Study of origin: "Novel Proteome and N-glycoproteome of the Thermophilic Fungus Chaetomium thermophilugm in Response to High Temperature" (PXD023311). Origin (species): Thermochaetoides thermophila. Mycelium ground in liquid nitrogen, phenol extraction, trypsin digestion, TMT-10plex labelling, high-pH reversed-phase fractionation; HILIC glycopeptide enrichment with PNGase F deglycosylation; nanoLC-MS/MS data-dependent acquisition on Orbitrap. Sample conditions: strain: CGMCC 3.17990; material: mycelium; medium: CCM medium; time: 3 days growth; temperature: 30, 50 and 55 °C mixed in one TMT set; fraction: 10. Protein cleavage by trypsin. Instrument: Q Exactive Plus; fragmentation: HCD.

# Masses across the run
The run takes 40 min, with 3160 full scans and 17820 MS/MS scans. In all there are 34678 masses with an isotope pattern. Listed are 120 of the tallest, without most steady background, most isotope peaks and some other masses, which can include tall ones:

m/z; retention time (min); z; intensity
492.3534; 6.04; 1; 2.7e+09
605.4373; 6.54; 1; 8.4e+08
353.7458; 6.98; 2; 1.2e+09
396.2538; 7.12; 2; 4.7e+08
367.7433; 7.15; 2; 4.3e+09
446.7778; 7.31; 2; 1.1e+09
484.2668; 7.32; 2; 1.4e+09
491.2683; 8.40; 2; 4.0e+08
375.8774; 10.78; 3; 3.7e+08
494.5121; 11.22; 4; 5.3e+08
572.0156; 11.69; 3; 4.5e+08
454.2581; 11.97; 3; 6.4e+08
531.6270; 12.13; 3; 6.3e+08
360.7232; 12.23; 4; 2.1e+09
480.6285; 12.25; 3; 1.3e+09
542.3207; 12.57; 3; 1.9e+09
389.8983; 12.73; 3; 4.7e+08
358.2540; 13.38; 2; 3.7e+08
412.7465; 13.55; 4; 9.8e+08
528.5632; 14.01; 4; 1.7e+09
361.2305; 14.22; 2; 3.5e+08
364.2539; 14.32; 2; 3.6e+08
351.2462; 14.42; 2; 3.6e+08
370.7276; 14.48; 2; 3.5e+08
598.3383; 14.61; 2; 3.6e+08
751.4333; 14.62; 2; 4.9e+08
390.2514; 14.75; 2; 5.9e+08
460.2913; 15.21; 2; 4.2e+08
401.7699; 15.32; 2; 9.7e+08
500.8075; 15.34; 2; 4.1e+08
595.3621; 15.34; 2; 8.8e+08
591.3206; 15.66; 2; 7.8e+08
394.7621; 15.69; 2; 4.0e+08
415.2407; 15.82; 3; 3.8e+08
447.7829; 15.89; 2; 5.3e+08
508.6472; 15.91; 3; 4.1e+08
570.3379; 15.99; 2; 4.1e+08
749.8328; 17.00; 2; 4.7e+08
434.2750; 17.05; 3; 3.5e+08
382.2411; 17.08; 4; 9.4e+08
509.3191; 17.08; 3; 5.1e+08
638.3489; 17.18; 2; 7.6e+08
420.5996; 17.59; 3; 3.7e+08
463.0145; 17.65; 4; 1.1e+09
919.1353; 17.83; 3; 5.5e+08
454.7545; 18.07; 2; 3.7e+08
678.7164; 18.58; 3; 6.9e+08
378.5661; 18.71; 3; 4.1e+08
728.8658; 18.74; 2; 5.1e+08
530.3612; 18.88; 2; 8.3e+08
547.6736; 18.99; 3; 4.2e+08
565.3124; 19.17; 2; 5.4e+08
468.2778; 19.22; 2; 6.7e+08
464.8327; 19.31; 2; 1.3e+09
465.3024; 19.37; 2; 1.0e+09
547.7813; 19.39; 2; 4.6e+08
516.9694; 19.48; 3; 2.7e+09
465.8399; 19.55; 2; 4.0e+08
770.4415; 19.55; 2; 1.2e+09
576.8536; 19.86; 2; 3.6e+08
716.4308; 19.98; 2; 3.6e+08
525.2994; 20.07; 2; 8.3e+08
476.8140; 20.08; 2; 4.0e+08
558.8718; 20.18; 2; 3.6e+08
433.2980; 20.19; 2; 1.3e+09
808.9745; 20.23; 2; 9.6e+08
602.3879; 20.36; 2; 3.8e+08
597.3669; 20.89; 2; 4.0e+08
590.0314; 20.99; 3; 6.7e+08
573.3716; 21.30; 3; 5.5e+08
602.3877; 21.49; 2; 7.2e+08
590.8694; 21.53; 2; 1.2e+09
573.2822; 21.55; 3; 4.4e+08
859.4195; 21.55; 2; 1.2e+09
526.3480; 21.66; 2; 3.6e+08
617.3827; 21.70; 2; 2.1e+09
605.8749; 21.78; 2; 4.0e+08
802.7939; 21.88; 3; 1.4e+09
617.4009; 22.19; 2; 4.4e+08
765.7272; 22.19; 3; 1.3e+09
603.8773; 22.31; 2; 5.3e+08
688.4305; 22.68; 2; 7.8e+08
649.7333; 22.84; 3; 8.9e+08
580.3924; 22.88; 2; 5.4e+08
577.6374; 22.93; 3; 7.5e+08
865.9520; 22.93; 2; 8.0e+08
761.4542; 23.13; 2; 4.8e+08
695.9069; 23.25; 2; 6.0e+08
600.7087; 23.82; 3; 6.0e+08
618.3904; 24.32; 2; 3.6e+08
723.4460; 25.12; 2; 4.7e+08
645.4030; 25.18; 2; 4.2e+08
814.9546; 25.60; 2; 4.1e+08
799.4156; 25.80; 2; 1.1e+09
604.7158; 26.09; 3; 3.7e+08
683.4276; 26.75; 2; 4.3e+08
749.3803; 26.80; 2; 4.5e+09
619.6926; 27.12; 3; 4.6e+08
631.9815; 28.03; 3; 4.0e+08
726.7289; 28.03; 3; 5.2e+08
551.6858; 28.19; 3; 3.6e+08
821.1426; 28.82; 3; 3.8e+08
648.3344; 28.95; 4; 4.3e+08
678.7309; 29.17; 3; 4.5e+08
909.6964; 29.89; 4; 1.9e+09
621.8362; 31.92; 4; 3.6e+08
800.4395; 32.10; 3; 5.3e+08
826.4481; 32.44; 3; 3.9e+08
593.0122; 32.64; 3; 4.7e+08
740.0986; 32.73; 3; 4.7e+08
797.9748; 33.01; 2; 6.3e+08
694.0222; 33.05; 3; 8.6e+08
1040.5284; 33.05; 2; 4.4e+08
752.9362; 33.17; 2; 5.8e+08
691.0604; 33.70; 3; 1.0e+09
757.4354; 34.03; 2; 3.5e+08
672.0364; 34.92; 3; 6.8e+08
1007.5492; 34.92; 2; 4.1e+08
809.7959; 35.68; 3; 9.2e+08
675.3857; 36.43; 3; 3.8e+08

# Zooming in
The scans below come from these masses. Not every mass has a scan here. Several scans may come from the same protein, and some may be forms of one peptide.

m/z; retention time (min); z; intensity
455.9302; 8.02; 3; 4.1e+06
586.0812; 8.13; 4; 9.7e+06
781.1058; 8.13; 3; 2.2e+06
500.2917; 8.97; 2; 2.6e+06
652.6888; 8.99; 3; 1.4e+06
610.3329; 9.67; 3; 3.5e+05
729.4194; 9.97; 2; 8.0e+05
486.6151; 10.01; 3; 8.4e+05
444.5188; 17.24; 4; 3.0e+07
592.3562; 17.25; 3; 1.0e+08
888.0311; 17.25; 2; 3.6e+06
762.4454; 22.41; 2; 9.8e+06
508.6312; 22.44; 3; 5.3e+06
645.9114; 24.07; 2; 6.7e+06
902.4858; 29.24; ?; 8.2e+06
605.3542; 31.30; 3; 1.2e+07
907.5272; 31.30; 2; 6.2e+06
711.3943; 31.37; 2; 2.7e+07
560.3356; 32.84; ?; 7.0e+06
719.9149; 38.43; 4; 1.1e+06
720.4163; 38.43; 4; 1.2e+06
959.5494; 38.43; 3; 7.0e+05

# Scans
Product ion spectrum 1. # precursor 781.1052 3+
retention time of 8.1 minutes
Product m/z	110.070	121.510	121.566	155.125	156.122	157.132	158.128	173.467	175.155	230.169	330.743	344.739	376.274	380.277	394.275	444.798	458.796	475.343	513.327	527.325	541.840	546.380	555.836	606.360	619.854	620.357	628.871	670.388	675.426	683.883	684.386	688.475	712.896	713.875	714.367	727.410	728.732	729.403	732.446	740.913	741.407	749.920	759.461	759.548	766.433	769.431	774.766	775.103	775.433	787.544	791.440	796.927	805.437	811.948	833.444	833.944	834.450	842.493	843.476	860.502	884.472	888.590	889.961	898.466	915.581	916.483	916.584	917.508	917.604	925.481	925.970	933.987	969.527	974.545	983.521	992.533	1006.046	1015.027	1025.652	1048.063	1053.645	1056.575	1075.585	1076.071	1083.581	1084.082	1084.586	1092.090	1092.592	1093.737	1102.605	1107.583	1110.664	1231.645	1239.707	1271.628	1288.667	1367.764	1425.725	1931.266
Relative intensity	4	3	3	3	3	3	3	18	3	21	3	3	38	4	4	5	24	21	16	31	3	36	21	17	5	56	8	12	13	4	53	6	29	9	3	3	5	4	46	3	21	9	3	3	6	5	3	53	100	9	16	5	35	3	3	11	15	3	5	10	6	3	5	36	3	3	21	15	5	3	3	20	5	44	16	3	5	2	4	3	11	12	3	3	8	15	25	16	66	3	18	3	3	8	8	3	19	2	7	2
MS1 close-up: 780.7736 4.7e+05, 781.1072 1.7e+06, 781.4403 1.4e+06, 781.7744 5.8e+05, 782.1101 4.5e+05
Matches:
1) [TMT6plex]-TK[TMT6plex]VEHGEQGGQGEAVK[TMT6plex] | almost certain, 99%
From: Uncharacterized protein (CTHT_0000880, G0RYX1, Chaetomium thermophilum)
Fragment annotation: precursor-NH3+++ = 775.433; b7++ = 620.357; b8++ = 684.386; precursor-H2O+++ = 775.103; y5 = 732.446; y8 = 974.545; y1 = 376.274; y3 = 546.380; b13++ = 898.466; b11++ = 805.437; b5++ = 527.325; b9++ = 712.896; y9-H2O = 1084.586; b4++ = 458.796; cleaved tag = 230.169; b6++ = 555.836; b10++ = 741.407; y2 = 475.343; b4 = 916.584; b14++ = 933.987; y11 = 1288.667; y9 = 1102.605; b15++ = 983.521; b12++ isotope = 834.450; y4 = 675.426; b12++ = 833.944; b5 = 1053.645; y6 = 860.502; b3 = 787.544; y10 = 1231.645; b7 = 1239.707; y12 = 1425.725; b2 = 688.475; y15++ = 1006.046; b11-NH3++ = 796.927; b13-NH3++ = 889.961; y6-NH3 = 843.476; b3++ = 394.275; imm. H = 110.070; a5 = 1025.652; y11-NH3 = 1271.628; b6 = 1110.664; y6-H2O = 842.493; a4 = 888.590; b14-NH3++ = 925.481; a3 = 759.548; b2++ = 344.739; b8 = 1367.764

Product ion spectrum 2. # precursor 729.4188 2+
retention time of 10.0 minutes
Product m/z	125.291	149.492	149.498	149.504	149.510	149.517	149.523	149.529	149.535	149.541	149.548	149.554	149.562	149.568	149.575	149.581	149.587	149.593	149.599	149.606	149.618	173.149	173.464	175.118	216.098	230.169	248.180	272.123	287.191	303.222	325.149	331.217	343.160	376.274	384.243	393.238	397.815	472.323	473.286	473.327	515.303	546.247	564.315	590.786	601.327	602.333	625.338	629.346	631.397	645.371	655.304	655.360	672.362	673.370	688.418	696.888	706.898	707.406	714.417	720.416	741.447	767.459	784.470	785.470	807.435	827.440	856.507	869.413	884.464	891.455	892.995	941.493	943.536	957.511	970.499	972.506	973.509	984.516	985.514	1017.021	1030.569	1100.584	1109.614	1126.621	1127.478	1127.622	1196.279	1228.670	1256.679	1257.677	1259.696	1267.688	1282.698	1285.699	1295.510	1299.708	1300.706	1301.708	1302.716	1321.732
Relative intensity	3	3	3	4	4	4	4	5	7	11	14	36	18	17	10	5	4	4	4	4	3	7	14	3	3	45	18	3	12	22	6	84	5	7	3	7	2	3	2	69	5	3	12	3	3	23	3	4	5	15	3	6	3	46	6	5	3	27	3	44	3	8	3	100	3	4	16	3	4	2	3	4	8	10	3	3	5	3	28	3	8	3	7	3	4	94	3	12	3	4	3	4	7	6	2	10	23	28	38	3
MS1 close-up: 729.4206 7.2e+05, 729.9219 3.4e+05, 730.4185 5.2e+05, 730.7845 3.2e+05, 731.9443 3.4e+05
Matches:
1) [TMT6plex]-TPSSAPGGTPK[TMT6plex] | almost certain, 99%
From: Translation initiation factor IF-2, mitochondrial (CTHT_0017450, G0S2J5, Chaetomium thermophilum)
Fragment annotation: y6 = 785.470; y10 = 1127.622; b1 = 331.217; y2 = 473.327; b5 = 673.370; cleaved tag = 230.169; precursor-H2O++ = 720.416; b9 = 985.514; b4 = 602.333; a1 = 303.222; y7 = 856.507; a5 = 645.371; y10++ = 564.315; a9 = 957.511; y9 = 1030.569; y6-H2O = 767.459; y8 = 943.536; y1 = 376.274; y10-H2O = 1109.614; y6++ = 393.238; b5-H2O = 655.360; y5 = 688.418; PSSA internal = 343.160; y4 = 631.397; b3 = 515.303; b8 = 884.464; b7 = 827.440; PSS internal = 272.123; GGT internal = 216.098

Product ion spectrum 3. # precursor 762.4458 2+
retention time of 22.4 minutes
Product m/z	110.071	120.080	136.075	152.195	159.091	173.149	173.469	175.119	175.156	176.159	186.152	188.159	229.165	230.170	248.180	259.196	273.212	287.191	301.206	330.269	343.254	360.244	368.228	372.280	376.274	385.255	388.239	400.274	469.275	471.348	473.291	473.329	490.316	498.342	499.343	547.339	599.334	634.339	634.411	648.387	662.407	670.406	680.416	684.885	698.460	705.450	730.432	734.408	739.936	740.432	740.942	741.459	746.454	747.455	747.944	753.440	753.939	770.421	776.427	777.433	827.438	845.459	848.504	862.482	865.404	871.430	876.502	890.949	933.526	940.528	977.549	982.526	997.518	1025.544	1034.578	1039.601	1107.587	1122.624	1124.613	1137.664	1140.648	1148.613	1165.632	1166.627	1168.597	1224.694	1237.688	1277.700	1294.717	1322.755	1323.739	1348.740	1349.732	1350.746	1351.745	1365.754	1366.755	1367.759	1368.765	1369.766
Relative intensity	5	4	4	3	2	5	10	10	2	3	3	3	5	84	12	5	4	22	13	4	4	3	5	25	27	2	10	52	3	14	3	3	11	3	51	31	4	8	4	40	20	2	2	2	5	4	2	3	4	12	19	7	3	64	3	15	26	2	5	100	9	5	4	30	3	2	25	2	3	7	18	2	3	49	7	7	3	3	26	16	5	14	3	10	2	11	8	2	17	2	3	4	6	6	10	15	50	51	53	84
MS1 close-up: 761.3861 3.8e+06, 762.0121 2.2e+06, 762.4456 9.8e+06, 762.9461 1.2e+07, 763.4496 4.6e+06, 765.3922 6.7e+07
Matches:
1) [TMT6plex]-GLVYDVTGNK[TMT6plex] | almost certain, 99%
From: Putative heme binding protein (CTHT_0052070, G0SDK1, Chaetomium thermophilum)
Fragment annotation: b5 = 777.433; cleaved tag = 230.170; y5 = 747.455; b2 = 400.274; b3 = 499.343; y7 = 1025.544; y4 = 648.387; y3 = 547.339; y6 = 862.482; y1 = 376.274; precursor-H2O++ isotope = 753.939; y8 = 1124.613; a2 = 372.280; b6 = 876.502; b1 = 287.191; b4 = 662.407; b7 = 977.549; precursor-H2O++ = 753.440; a3 = 471.348; b9 = 1148.613; y2 = 490.316; y9 = 1237.688; b8 = 1034.578; a1 = 259.196; y6-NH3 = 845.459; a4 = 634.411; a6 = 848.504; imm. Y = 136.075; y2-NH3 = 473.291; y8-NH3 = 1107.587; y5-NH3 = 730.432
Likely also present: [TMT6plex]-ASPNVELVTPLR/2 at m/z 762.95, with y1 = 175.119; y3 = 385.255; b2 = 388.239; b4 = 599.334; y6 = 698.460; b7 = 940.528; b8 = 1039.601; y10 = 1137.664; b9 = 1140.648; y11 = 1224.694

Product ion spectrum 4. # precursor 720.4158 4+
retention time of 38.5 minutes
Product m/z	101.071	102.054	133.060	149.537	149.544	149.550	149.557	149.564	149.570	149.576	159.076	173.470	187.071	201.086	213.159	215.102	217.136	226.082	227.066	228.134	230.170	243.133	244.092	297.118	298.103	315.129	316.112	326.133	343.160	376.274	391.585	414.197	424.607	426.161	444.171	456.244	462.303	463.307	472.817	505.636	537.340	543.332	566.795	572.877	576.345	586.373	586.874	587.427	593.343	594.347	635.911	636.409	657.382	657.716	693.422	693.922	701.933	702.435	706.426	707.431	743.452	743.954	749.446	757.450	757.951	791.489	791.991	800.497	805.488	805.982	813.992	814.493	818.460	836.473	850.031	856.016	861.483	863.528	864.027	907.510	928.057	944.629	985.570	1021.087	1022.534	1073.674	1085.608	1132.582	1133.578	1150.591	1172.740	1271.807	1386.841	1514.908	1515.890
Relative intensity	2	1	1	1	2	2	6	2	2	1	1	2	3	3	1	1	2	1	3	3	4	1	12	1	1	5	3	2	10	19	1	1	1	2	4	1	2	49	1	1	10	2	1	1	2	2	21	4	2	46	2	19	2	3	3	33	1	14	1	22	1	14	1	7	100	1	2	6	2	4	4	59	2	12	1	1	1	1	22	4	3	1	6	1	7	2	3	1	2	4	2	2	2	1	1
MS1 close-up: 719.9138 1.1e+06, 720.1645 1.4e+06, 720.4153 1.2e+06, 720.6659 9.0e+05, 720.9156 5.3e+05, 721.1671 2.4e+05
Matches:
1) [TMT6plex]-K[TMT6plex]PFIEVVDQIVQDAELMSK[TMT6plex] isolated at M+2 | almost certain, 99%
From: Uncharacterized protein (CTHT_0028790, G0S7T9, Chaetomium thermophilum)
Fragment annotation: b9++ = 757.951; b10++ = 814.493; y2 = 463.307; y3 = 594.347; b8++ = 693.922; y4 = 707.431; b11++ = 864.027; b6++ = 586.874; y1 = 376.274; b7++ = 636.409; DQ internal = 244.092; y5 = 836.473; b5++ = 537.340; VDQ internal = 343.160; y7 = 1022.534; b13++ = 985.570; QDA internal = 315.129; y6 = 907.510; y8 = 1150.591; b1 = 587.427; cleaved tag = 230.170; b10-NH3++ = 805.982; QDAE internal = 444.171; AE internal = 201.086; b12++ = 928.057; VQ internal = 228.134; b15++ = 1085.608; DAE internal = 316.112; DA internal = 187.071; imm. Q = 101.071; b8 = 1386.841; b10-H2O++ = 805.488; b7 = 1271.807; b5 = 1073.674; y5-H2O = 818.460; b6 = 1172.740; y8-NH3 = 1133.578; DA-CO internal = 159.076; b4++ = 472.817; DAE-H2O internal = 298.103; VD internal = 215.102; b14++ = 1021.087; y8-H2O++ = 566.795; VDQI internal = 456.244; y8-H2O = 1132.582; IV internal = 213.159; IE internal = 243.133; b4 = 944.629; VQDA internal = 414.197; imm. E = 102.054

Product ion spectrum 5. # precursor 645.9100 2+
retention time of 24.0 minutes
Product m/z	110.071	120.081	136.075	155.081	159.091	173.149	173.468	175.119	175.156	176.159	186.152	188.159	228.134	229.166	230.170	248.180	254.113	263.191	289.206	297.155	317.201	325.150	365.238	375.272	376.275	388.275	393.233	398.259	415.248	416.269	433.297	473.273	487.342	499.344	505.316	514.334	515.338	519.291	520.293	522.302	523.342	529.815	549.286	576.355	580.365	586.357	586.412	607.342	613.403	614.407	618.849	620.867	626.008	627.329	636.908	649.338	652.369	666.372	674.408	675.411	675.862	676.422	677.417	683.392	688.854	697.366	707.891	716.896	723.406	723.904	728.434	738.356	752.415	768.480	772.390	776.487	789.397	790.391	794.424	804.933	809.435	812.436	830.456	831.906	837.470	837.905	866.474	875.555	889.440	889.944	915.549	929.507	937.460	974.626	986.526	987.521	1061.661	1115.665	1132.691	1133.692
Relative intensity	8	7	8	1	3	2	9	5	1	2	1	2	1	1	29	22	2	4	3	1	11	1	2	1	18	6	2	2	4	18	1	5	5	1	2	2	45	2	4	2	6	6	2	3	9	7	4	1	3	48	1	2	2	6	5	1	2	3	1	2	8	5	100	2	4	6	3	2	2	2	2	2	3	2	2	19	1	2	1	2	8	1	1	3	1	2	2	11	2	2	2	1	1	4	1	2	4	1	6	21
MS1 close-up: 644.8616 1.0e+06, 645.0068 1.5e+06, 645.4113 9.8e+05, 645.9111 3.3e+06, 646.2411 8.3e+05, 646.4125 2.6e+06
Matches:
1) [TMT6plex]-SVVVPGFK[TMT6plex] | almost certain, 99%
From: FAD-binding PCMH-type domain-containing protein (CTHT_0069200, G0SH96, Chaetomium thermophilum)
Fragment annotation: y4 = 677.417; b4 = 614.407; b3 = 515.338; cleaved tag = 230.170; y5 = 776.487; b2 = 416.269; y1 = 376.275; b1 = 317.201; y6 = 875.555; y3 = 580.365; imm. F = 120.081; y2 = 523.342; a2 = 388.275; precursor-H2O++ = 636.908; a3 = 487.342; a4 = 586.412; y7 = 974.626; a1 = 289.206; b7 = 915.549; b2-H2O = 398.259; b6 = 768.480; PG internal = 155.081

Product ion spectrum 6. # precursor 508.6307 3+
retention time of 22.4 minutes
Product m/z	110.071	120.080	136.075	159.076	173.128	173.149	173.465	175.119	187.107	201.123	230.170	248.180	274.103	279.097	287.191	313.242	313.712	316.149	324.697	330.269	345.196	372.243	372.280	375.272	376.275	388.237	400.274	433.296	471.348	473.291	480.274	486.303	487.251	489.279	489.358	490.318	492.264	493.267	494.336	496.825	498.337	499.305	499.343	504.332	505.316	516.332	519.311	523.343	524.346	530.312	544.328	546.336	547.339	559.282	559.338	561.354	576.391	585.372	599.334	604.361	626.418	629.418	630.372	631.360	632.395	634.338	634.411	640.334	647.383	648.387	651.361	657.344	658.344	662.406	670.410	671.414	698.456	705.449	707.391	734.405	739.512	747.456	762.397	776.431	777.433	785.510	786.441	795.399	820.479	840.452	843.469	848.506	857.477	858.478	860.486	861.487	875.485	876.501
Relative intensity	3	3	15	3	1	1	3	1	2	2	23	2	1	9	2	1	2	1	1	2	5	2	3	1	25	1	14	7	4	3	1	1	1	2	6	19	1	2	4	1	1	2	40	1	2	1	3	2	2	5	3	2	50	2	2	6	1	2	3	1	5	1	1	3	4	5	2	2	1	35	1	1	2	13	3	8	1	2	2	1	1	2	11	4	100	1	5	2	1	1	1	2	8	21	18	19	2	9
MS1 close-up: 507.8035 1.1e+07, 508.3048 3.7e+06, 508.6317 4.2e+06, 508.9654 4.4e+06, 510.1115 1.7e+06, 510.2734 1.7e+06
Same neutral mass as scan 3, at another charge and at about the same time. Recurring here: scan 3's b4, b5, b6, y1, y2, y3, y4 and y5.
Matches:
1) [TMT6plex]-GLVYDVTGNK[TMT6plex] | almost certain, 99%
From: Putative heme binding protein (CTHT_0052070, G0SDK1, Chaetomium thermophilum)
Fragment annotation: b5 = 777.433; y3 = 547.339; b3 = 499.343; y4 = 648.387; y1 = 376.275; cleaved tag = 230.170; y2 = 490.318; imm. Y = 136.075; b2 = 400.274; b4 = 662.406; b6 = 876.501; YD internal = 279.097; y3-NH3 = 530.312; a3 = 471.348; y2-NH3 = 473.291; y4-NH3 = 631.360; a2 = 372.280; TG internal = 159.076; a6 = 848.506; b1 = 287.191; y5 = 747.456; VT internal = 201.123; a4 = 634.411; VT-CO internal = 173.128; y4-H2O = 630.372; y4++ = 324.697; DVT internal = 316.149

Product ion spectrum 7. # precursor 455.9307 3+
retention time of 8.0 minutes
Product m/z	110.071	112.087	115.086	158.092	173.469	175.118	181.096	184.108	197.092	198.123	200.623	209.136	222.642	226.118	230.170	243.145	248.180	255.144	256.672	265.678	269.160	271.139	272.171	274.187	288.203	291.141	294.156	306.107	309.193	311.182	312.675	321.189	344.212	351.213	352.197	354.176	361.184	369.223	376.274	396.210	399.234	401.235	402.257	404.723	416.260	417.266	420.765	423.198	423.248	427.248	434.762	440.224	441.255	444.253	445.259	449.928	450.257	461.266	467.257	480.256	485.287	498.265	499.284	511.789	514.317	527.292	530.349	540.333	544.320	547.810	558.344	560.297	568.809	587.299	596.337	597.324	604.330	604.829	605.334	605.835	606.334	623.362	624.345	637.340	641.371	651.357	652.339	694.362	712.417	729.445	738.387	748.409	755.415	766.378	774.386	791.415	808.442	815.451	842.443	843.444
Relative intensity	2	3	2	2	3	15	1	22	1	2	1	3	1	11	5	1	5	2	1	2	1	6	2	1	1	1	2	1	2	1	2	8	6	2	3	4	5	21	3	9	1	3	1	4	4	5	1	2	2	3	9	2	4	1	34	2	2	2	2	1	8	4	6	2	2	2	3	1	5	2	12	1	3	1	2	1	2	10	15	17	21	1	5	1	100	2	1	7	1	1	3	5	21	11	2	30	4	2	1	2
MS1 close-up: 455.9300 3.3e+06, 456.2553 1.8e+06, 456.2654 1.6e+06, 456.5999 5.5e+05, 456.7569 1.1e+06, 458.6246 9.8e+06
Matches:
1) [TMT6plex]-NTIPGREPPR | almost certain, 99%
From: pH-response regulator protein palC (CTHT_0057520, G0SCK1, Chaetomium thermophilum)
Fragment annotation: b2 = 445.259; y7-NH3 = 791.415; y3 = 369.223; y1 = 175.118; b3 = 558.344; b6++ = 434.762; y7-NH3++ = 396.210; y6-NH3 = 694.362; b7++ = 499.284; b1 = 344.212; cleaved tag = 230.170; a2 = 417.266; y7++ = 404.723; y7 = 808.442; y4 = 498.265; imm. R-NH3 = 112.087; y3-NH3 = 352.197; a3 = 530.349; b2-H2O = 427.248; b9++ = 596.337; y9++ = 511.789; PGRE internal = 440.224; y2-NH3 = 255.144; b8++ = 547.810; precursor-NH3+++ = 450.257; y1-NH3 = 158.092; y2 = 272.171; precursor-H2O+++ = 449.928; y8++ = 461.266; y3-H2O = 351.213; b3-H2O = 540.333; y4-H2O = 480.256; y5-NH3 = 637.340; PGR internal = 311.182; b5 = 712.417

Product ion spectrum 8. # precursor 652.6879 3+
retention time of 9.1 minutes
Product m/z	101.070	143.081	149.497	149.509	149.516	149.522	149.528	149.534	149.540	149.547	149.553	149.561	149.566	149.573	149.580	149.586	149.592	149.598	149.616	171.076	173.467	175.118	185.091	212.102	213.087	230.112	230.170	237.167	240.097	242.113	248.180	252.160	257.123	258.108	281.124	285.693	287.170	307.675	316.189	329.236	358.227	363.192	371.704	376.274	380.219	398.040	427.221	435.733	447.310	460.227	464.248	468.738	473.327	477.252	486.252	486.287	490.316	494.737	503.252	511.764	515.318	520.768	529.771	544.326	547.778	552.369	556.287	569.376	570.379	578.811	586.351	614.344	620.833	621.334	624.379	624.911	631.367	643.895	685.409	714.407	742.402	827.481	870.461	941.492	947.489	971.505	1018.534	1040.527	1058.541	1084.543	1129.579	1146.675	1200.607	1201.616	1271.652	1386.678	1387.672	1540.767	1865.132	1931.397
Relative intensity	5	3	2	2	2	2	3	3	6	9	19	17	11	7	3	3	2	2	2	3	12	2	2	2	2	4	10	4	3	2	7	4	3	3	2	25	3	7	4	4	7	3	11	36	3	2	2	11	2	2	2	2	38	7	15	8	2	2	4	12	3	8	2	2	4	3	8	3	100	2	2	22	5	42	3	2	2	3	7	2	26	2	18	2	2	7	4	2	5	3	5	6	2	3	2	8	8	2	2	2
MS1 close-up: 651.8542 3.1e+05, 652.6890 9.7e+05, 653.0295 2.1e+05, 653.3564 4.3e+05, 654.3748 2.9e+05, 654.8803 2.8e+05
Matches:
1) [TMT6plex]-QQQQQTSAAADPPK[TMT6plex] | almost certain, 99%
From: Uncharacterized protein (CTHT_0000880, G0RYX1, Chaetomium thermophilum)
Fragment annotation: y3 = 570.379; y2 = 473.327; y1 = 376.274; b4 = 742.402; y3++ = 285.693; b3 = 614.344; b5 = 870.461; cleaved tag = 230.170; b11 isotope = 1387.672; b11 = 1386.678; b2 = 486.287; b6 = 971.505; b1 = 358.227; y4 = 685.409; b7 = 1058.541; imm. Q = 101.070; b8 = 1129.579; QT internal = 230.112; y2++ = 237.167; AAD internal = 258.108; AA internal = 143.081; b9 isotope = 1201.616; y3-H2O = 552.369; QQ internal = 257.123; y6 = 827.481; a4 = 714.407; QT-H2O internal = 212.102; b9 = 1200.607; DP internal = 213.087; b7-H2O = 1040.527; DP-CO internal = 185.091; b10 = 1271.652; a3 = 586.351

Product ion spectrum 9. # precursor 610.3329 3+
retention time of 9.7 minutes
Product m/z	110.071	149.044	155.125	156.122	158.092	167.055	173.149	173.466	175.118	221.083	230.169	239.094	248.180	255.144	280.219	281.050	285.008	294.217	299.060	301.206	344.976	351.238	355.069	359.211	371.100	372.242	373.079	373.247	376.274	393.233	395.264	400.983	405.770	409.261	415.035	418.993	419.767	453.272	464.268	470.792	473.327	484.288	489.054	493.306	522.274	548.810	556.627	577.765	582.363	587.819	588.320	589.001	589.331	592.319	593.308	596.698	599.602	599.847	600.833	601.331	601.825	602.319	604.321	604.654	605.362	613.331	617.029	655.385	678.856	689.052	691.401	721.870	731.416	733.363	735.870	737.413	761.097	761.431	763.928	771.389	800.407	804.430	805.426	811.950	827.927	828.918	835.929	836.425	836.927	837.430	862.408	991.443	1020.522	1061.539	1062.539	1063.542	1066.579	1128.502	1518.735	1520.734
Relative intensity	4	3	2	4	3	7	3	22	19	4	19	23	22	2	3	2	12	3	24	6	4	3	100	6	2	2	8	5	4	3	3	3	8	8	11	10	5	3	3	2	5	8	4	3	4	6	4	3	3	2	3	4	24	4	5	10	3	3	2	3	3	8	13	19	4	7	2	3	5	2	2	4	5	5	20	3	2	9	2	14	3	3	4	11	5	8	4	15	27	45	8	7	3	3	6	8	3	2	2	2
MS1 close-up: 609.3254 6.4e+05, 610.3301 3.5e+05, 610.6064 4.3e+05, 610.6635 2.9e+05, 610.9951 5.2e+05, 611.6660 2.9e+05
Matches:
1) [TMT6plex]-K[TMT6plex]NHEEEMNALR | highly likely, 90%
From: Keratin, type I cytoskeletal 14 (KRT14, P02533, Homo sapiens) (or a close relative), a common contaminant
Fragment annotation: b8++ = 735.870; cleaved tag = 230.169; precursor-NH3+++ = 604.654; y1 = 175.118; b9++ = 771.389; y5 = 604.321; y7 = 862.408; b4++ = 484.288; y8 = 991.443; b6++ = 613.331; b5++ = 548.810; b10++ = 827.927; b7++ = 678.856; b3++ = 419.767; y6 = 733.363; imm. H = 110.071; b2++ = 351.238; y1-NH3 = 158.092; b1++ = 294.217; y9 = 1128.502

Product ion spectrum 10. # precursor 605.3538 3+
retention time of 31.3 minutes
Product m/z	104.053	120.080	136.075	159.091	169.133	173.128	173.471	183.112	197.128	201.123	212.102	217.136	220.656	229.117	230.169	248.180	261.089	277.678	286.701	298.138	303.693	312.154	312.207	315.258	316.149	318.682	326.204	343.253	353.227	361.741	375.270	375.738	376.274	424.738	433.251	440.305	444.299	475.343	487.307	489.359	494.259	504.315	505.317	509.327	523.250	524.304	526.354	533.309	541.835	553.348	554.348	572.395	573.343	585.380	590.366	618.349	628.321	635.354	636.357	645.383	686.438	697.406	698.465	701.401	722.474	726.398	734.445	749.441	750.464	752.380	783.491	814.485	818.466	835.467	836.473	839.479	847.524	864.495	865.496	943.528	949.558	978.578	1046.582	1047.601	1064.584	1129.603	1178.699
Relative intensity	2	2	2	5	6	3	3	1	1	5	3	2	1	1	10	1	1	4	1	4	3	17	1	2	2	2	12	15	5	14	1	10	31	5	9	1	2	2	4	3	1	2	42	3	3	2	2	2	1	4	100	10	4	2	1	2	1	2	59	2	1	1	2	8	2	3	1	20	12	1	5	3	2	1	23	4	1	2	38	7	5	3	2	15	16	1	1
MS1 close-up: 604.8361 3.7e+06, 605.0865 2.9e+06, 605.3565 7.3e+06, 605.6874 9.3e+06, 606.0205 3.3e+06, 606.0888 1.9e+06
Matches:
1) [TMT6plex]-IPNPVDISLMEK[TMT6plex] | almost certain, 99%
From: Uncharacterized protein (CTHT_0000880, G0RYX1, Chaetomium thermophilum)
Fragment annotation: b3 = 554.348; y3 = 636.357; y2 = 505.317; b6 = 865.496; y1 = 376.274; y5 = 836.473; y4 = 749.441; PVD internal = 312.154; y7 = 1064.584; b8-H2O = 1047.601; b1 = 343.253; b5 = 750.464; cleaved tag = 230.169; PV-CO internal = 169.133; IS internal = 201.123; y6 = 949.558; DIS-H2O internal = 298.138; y2-H2O = 487.307; PNPVD internal = 523.250; IS-CO internal = 173.128; b7 = 978.578; PN internal = 212.102; a1 = 315.258; y3++ = 318.682; a5 = 722.474; y5-H2O = 818.466; a3 = 526.354; imm. M = 104.053; DIS internal = 316.149; y3-H2O = 618.349; DI internal = 229.117; PV internal = 197.128; b9 = 1178.699; ME internal = 261.089; b2 = 440.305; IS-H2O internal = 183.112

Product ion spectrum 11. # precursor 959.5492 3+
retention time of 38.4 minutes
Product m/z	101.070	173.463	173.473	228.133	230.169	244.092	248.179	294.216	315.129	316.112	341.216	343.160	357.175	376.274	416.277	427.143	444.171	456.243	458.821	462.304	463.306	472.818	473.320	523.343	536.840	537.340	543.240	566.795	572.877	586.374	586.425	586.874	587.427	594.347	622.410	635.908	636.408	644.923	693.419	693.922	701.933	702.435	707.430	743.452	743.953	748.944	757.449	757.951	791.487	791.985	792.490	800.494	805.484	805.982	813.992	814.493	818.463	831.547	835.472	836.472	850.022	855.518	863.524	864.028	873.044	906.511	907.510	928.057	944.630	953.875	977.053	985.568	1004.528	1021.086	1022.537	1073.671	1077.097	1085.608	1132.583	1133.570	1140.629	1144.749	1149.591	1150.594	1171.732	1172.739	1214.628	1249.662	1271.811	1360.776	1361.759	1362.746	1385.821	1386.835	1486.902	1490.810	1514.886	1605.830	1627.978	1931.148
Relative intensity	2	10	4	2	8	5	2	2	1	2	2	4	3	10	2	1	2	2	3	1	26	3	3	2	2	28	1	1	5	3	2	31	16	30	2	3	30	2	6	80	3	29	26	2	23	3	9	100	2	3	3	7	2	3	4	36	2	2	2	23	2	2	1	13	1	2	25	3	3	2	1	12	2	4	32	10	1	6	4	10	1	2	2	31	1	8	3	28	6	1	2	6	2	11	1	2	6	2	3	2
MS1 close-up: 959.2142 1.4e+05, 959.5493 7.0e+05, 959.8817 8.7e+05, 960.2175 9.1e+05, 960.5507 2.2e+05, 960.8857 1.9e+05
Matches:
1) [TMT6plex]-K[TMT6plex]PFIEVVDQIVQDAELMSK[TMT6plex] | almost certain, 99%
From: Uncharacterized protein (CTHT_0028790, G0S7T9, Chaetomium thermophilum)
Fragment annotation: b9++ = 757.951; b8++ = 693.922; b10++ = 814.493; y7 = 1022.537; b6++ = 586.874; y8 = 1150.594; b7++ = 636.408; y3 = 594.347; b5++ = 537.340; y9 = 1249.662; y2 = 463.306; y4 = 707.430; y6 = 907.510; y5 = 836.472; b1 = 587.427; b11++ = 864.028; b13++ = 985.568; b8 = 1386.835; y1 = 376.274; y8-NH3 = 1133.570; b5 = 1073.671; cleaved tag = 230.169; b6 = 1172.739; b15++ = 1085.608; b7 = 1271.811; y10 = 1362.746; b9 = 1514.886; DQ internal = 244.092; VDQ internal = 343.160; y8-H2O = 1132.583; b14++ = 1021.086; b10-NH3++ = 805.982; b12++ = 928.057; b4++ isotope = 473.320; DQI internal = 357.175; b9-H2O++ = 748.944; b4 = 944.630; b4++ = 472.818; b10 = 1627.978; b3++ = 416.277; y11 = 1490.810; imm. Q = 101.070; y7-H2O = 1004.528; b3 = 831.547; b10-H2O++ = 805.484; y5-H2O = 818.463; precursor-NH3+++ = 953.875; b11-NH3++ = 855.518; VQ internal = 228.133; VDQI internal = 456.243; DAE internal = 316.112; QDAE internal = 444.171; a6 = 1144.749; b1++ = 294.216; QIV internal = 341.216; y12 = 1605.830; b13-NH3++ = 977.053; QDA internal = 315.129; a9 = 1486.902; b15-NH3++ = 1077.097; y8-H2O++ = 566.795

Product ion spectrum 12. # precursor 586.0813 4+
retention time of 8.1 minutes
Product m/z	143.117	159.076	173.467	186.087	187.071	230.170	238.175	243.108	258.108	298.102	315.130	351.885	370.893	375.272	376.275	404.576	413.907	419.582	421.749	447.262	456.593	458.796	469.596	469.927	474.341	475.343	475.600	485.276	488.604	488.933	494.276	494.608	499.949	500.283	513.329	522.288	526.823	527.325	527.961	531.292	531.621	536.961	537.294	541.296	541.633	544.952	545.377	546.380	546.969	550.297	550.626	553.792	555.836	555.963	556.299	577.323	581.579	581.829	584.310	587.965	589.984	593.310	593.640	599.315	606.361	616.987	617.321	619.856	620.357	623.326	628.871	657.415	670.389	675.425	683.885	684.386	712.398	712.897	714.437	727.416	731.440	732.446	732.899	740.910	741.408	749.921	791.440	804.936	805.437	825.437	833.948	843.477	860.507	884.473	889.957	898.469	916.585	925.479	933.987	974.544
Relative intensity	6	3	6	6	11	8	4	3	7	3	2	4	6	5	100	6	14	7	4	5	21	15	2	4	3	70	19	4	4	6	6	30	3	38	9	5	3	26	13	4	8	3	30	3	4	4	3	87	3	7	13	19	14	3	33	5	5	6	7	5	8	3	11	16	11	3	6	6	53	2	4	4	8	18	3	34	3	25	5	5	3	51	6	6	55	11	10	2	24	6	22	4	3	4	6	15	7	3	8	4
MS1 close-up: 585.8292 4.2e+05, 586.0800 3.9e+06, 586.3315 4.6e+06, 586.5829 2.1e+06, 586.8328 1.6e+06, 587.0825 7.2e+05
Same neutral mass as scan 1, in a different charge state and at about the same time. The peaks in common include that scan's b14++, y1, y2, y3, y4, y5, y6 and y8.
Matches:
1) [TMT6plex]-TK[TMT6plex]VEHGEQGGQGEAVK[TMT6plex] | almost certain, 99%
From: Uncharacterized protein (CTHT_0000880, G0RYX1, Chaetomium thermophilum)
Fragment annotation: y1 = 376.275; y3 = 546.380; y2 = 475.343; b10++ = 741.408; b7++ = 620.357; y5 = 732.446; b8++ = 684.386; b12+++ = 556.299; b10+++ = 494.608; b11+++ = 537.294; b5++ = 527.325; b9++ = 712.897; b11++ = 805.437; b12++ = 833.948; b8+++ = 456.593; b9+++ = 475.600; y4 = 675.425; b13+++ = 599.315; b4++ = 458.796; b13++ = 898.469; b6++ = 555.836; b7+++ = 413.907; GE internal = 187.071; cleaved tag = 230.170; b14++ = 933.987; b4 = 916.585; EQ internal = 258.108; b13-NH3++ = 889.957; b10-NH3++ = 732.899; b6+++ = 370.893; QG internal = 186.087; b12-NH3++ = 825.437; precursor-NH3++++ = 581.829; precursor-H2O++++ = 581.579; y5-H2O = 714.437; y6-H2O++ = 421.749; y8 = 974.544; b5+++ = 351.885; y6-NH3 = 843.477; y4-H2O = 657.415; y2++ = 238.175; y6 = 860.507; QGG internal = 243.108; GE-CO internal = 159.076; b14-NH3++ = 925.479; GEQ internal = 315.130

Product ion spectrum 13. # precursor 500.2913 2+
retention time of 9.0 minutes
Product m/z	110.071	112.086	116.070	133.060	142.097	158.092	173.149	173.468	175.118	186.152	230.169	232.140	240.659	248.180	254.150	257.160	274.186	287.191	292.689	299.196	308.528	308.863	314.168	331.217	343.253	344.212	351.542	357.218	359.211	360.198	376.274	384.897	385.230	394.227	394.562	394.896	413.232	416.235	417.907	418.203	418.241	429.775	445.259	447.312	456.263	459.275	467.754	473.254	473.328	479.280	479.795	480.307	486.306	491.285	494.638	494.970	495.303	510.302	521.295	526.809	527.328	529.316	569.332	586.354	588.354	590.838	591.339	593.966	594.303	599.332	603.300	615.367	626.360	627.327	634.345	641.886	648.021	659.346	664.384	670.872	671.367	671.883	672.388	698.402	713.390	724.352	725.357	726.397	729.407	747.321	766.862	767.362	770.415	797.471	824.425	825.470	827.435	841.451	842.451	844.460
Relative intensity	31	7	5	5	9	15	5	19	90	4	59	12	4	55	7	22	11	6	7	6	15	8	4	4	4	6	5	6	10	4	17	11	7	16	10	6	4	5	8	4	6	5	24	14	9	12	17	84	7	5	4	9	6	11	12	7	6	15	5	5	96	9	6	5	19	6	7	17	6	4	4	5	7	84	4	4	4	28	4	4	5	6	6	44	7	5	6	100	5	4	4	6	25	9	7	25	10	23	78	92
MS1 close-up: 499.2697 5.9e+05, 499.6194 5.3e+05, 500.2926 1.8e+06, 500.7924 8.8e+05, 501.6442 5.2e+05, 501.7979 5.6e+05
Matches:
1) [TMT6plex]-GGEPGVVR | almost certain, 98%
From: Translation initiation factor IF-2, mitochondrial (CTHT_0017450, G0S2J5, Chaetomium thermophilum)
Fragment annotation: b6 = 726.397; y5 = 527.328; y1 = 175.118; b3 = 473.254; b5 = 627.327; cleaved tag = 230.169; a6 = 698.402; b7 = 825.470; a3 = 445.259; y2-NH3 = 257.160; y1-NH3 = 158.092; y5-NH3 = 510.302; precursor-H2O++ = 491.285; y2 = 274.186; a7 = 797.471; imm. R-NH3 = 112.086; y7 = 713.390; PGV internal = 254.150; b2 = 344.212; b1 = 287.191; a5 = 599.332

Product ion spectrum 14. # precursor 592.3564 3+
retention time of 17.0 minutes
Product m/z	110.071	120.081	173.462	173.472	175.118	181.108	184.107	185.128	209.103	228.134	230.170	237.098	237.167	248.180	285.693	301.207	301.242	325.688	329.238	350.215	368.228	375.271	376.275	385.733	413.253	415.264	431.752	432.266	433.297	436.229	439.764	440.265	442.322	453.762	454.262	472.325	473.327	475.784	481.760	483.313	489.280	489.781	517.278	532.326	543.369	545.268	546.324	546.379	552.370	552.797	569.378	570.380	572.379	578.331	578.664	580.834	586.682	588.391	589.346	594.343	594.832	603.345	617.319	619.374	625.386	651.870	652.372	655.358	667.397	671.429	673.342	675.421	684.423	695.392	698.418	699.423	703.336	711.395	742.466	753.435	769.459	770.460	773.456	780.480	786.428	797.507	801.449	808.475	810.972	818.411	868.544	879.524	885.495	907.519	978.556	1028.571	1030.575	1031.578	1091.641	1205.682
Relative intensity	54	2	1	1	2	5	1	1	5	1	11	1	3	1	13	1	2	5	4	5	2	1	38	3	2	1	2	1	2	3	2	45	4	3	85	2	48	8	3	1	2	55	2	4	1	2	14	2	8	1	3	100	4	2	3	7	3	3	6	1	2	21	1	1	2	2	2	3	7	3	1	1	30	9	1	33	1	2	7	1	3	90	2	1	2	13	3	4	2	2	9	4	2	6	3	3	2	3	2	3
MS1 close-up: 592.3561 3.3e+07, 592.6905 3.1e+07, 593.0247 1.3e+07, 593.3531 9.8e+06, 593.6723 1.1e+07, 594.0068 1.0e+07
Matches:
1) [TMT6plex]-VLEQAHALNPPK[TMT6plex] | almost certain, 99%
From: FAD-binding PCMH-type domain-containing protein (CTHT_0069200, G0SH96, Chaetomium thermophilum)
Fragment annotation: y3 = 570.380; b5 = 770.460; b6++ = 454.262; b7++ = 489.781; imm. H = 110.071; y2 = 473.327; y1 = 376.275; b4 = 699.423; y4 = 684.423; b9++ = 603.345; b8++ = 546.324; y3++ = 285.693; y5 = 797.507; cleaved tag = 230.170; y6 = 868.544; y3-H2O = 552.370; a5 = 742.466; y4-NH3 = 667.397; b6 = 907.519; AH internal = 209.103; AH-CO internal = 181.108; b2 = 442.322; b1 = 329.238; a6 = 879.524; b7 = 978.556; a4 = 671.429; b9 = 1205.682; precursor-NH3+++ = 586.682; y2++ = 237.167; HALN internal = 436.229; b10++ isotope = 652.372; b10++ = 651.870; a1 = 301.242; b8 = 1091.641; b9-NH3++ = 594.832; a3 = 543.369; b9-H2O++ = 594.343; LN internal = 228.134; y5-NH3 = 780.480; b5-NH3 = 753.435; AL internal = 185.128

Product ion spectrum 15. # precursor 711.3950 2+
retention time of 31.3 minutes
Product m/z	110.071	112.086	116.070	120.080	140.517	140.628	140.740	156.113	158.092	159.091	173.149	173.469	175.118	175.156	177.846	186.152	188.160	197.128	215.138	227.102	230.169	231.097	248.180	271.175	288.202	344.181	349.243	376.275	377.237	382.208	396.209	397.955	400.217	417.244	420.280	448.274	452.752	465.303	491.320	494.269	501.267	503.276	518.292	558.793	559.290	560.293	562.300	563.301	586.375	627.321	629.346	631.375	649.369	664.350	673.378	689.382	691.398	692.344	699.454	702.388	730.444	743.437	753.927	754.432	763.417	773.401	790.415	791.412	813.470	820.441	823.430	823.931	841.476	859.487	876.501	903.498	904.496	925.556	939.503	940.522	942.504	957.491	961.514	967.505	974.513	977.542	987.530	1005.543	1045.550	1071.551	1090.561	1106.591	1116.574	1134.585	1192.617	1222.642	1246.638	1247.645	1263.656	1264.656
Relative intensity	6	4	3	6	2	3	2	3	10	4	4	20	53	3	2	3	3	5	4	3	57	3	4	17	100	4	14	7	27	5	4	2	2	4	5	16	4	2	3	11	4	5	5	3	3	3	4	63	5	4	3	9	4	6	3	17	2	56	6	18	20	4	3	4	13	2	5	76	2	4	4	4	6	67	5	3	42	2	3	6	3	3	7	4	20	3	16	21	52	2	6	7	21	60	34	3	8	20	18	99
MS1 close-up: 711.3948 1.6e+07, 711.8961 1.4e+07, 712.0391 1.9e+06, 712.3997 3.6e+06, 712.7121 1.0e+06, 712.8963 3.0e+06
Matches:
1) [TMT6plex]-FADEVLTELR | almost certain, 99%
From: Uncharacterized protein (CTHT_0000880, G0RYX1, Chaetomium thermophilum)
Fragment annotation: y2 = 288.202; b5 = 791.412; y7 = 859.487; b3 = 563.301; b8 = 1134.585; cleaved tag = 230.169; b4 = 692.344; y1 = 175.118; y9 = 1045.550; b6 = 904.496; b1 = 377.237; b7 = 1005.543; b8-H2O = 1116.574; y6 = 730.444; y8 = 974.513; precursor-H2O++ = 702.388; y2-NH3 = 271.175; b2 = 448.274; b7-H2O = 987.530; a1 = 349.243; a5 = 763.417; y1-NH3 = 158.092; y5 = 631.375; a8 = 1106.591; a4 = 664.350; imm. F = 120.080; y7-H2O = 841.476; y4 = 518.292; a2 = 420.280; LT-H2O internal = 197.128; a6 = 876.501; y3 = 417.244; imm. R-NH3 = 112.086; LTE internal = 344.181; LT internal = 215.138; y4-NH3 = 501.267; TE internal = 231.097; y8-NH3 = 957.491; a7 = 977.542; b5-H2O = 773.401; y3-NH3 = 400.217

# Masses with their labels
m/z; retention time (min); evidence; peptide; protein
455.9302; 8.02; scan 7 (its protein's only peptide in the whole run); [TMT6plex]-NTIPGREPPR; pH-response regulator protein palC (G0SCK1) (rests on one peptide)
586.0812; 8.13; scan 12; [TMT6plex]-TK[TMT6plex]VEHGEQGGQGEAVK[TMT6plex]; Uncharacterized protein (G0RYX1)
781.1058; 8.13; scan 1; [TMT6plex]-TK[TMT6plex]VEHGEQGGQGEAVK[TMT6plex]; Uncharacterized protein (G0RYX1)
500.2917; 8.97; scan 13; [TMT6plex]-GGEPGVVR; Translation initiation factor IF-2, mitochondrial (G0S2J5)
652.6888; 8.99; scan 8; [TMT6plex]-QQQQQTSAAADPPK[TMT6plex]; Uncharacterized protein (G0RYX1)
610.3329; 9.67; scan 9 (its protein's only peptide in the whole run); [TMT6plex]-K[TMT6plex]NHEEEMNALR; KRT14 of Homo sapiens (or a close relative), a contaminant (rests on one peptide)
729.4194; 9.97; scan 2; [TMT6plex]-TPSSAPGGTPK[TMT6plex]; Translation initiation factor IF-2, mitochondrial (G0S2J5)
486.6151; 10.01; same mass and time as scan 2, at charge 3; [TMT6plex]-TPSSAPGGTPK[TMT6plex]; Translation initiation factor IF-2, mitochondrial (G0S2J5)
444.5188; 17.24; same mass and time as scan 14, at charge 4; [TMT6plex]-VLEQAHALNPPK[TMT6plex]; FAD-binding PCMH-type domain-containing protein (G0SH96)
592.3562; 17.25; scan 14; [TMT6plex]-VLEQAHALNPPK[TMT6plex]; FAD-binding PCMH-type domain-containing protein (G0SH96)
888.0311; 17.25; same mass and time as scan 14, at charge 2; [TMT6plex]-VLEQAHALNPPK[TMT6plex]; FAD-binding PCMH-type domain-containing protein (G0SH96)
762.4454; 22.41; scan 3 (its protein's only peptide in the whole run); [TMT6plex]-GLVYDVTGNK[TMT6plex]; Putative heme binding protein (G0SDK1) (rests on one peptide)
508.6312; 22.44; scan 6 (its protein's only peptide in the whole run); [TMT6plex]-GLVYDVTGNK[TMT6plex]; Putative heme binding protein (G0SDK1) (rests on one peptide)
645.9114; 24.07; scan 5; [TMT6plex]-SVVVPGFK[TMT6plex]; FAD-binding PCMH-type domain-containing protein (G0SH96)
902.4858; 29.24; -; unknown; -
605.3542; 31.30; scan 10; [TMT6plex]-IPNPVDISLMEK[TMT6plex]; Uncharacterized protein (G0RYX1)
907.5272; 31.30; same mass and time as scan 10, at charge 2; [TMT6plex]-IPNPVDISLMEK[TMT6plex]; Uncharacterized protein (G0RYX1)
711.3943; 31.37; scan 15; [TMT6plex]-FADEVLTELR; Uncharacterized protein (G0RYX1)
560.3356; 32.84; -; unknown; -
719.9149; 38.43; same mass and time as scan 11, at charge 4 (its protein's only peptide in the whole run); [TMT6plex]-K[TMT6plex]PFIEVVDQIVQDAELMSK[TMT6plex]; Uncharacterized protein (G0S7T9) (rests on one peptide)
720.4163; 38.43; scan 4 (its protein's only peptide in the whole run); [TMT6plex]-K[TMT6plex]PFIEVVDQIVQDAELMSK[TMT6plex] isolated at M+2; Uncharacterized protein (G0S7T9) (rests on one peptide)
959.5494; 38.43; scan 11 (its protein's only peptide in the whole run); [TMT6plex]-K[TMT6plex]PFIEVVDQIVQDAELMSK[TMT6plex]; Uncharacterized protein (G0S7T9) (rests on one peptide)

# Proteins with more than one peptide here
- Scans 1, 8, 10, 12 and 15: 4 peptides of Uncharacterized protein (CTHT_0000880, G0RYX1, Chaetomium thermophilum). These scans cover residues 222-237, 321-332, 481-490 and 804-817 of its 887 residues.
- Scans 2 and 13: 2 peptides of Translation initiation factor IF-2, mitochondrial (CTHT_0017450, G0S2J5, Chaetomium thermophilum). These scans cover residues 458-468 and 480-487 of its 1303 residues.
- Scans 5 and 14: 2 peptides of FAD-binding PCMH-type domain-containing protein (CTHT_0069200, G0SH96, Chaetomium thermophilum). These scans cover residues 23-30 and 230-241 of its 603 residues.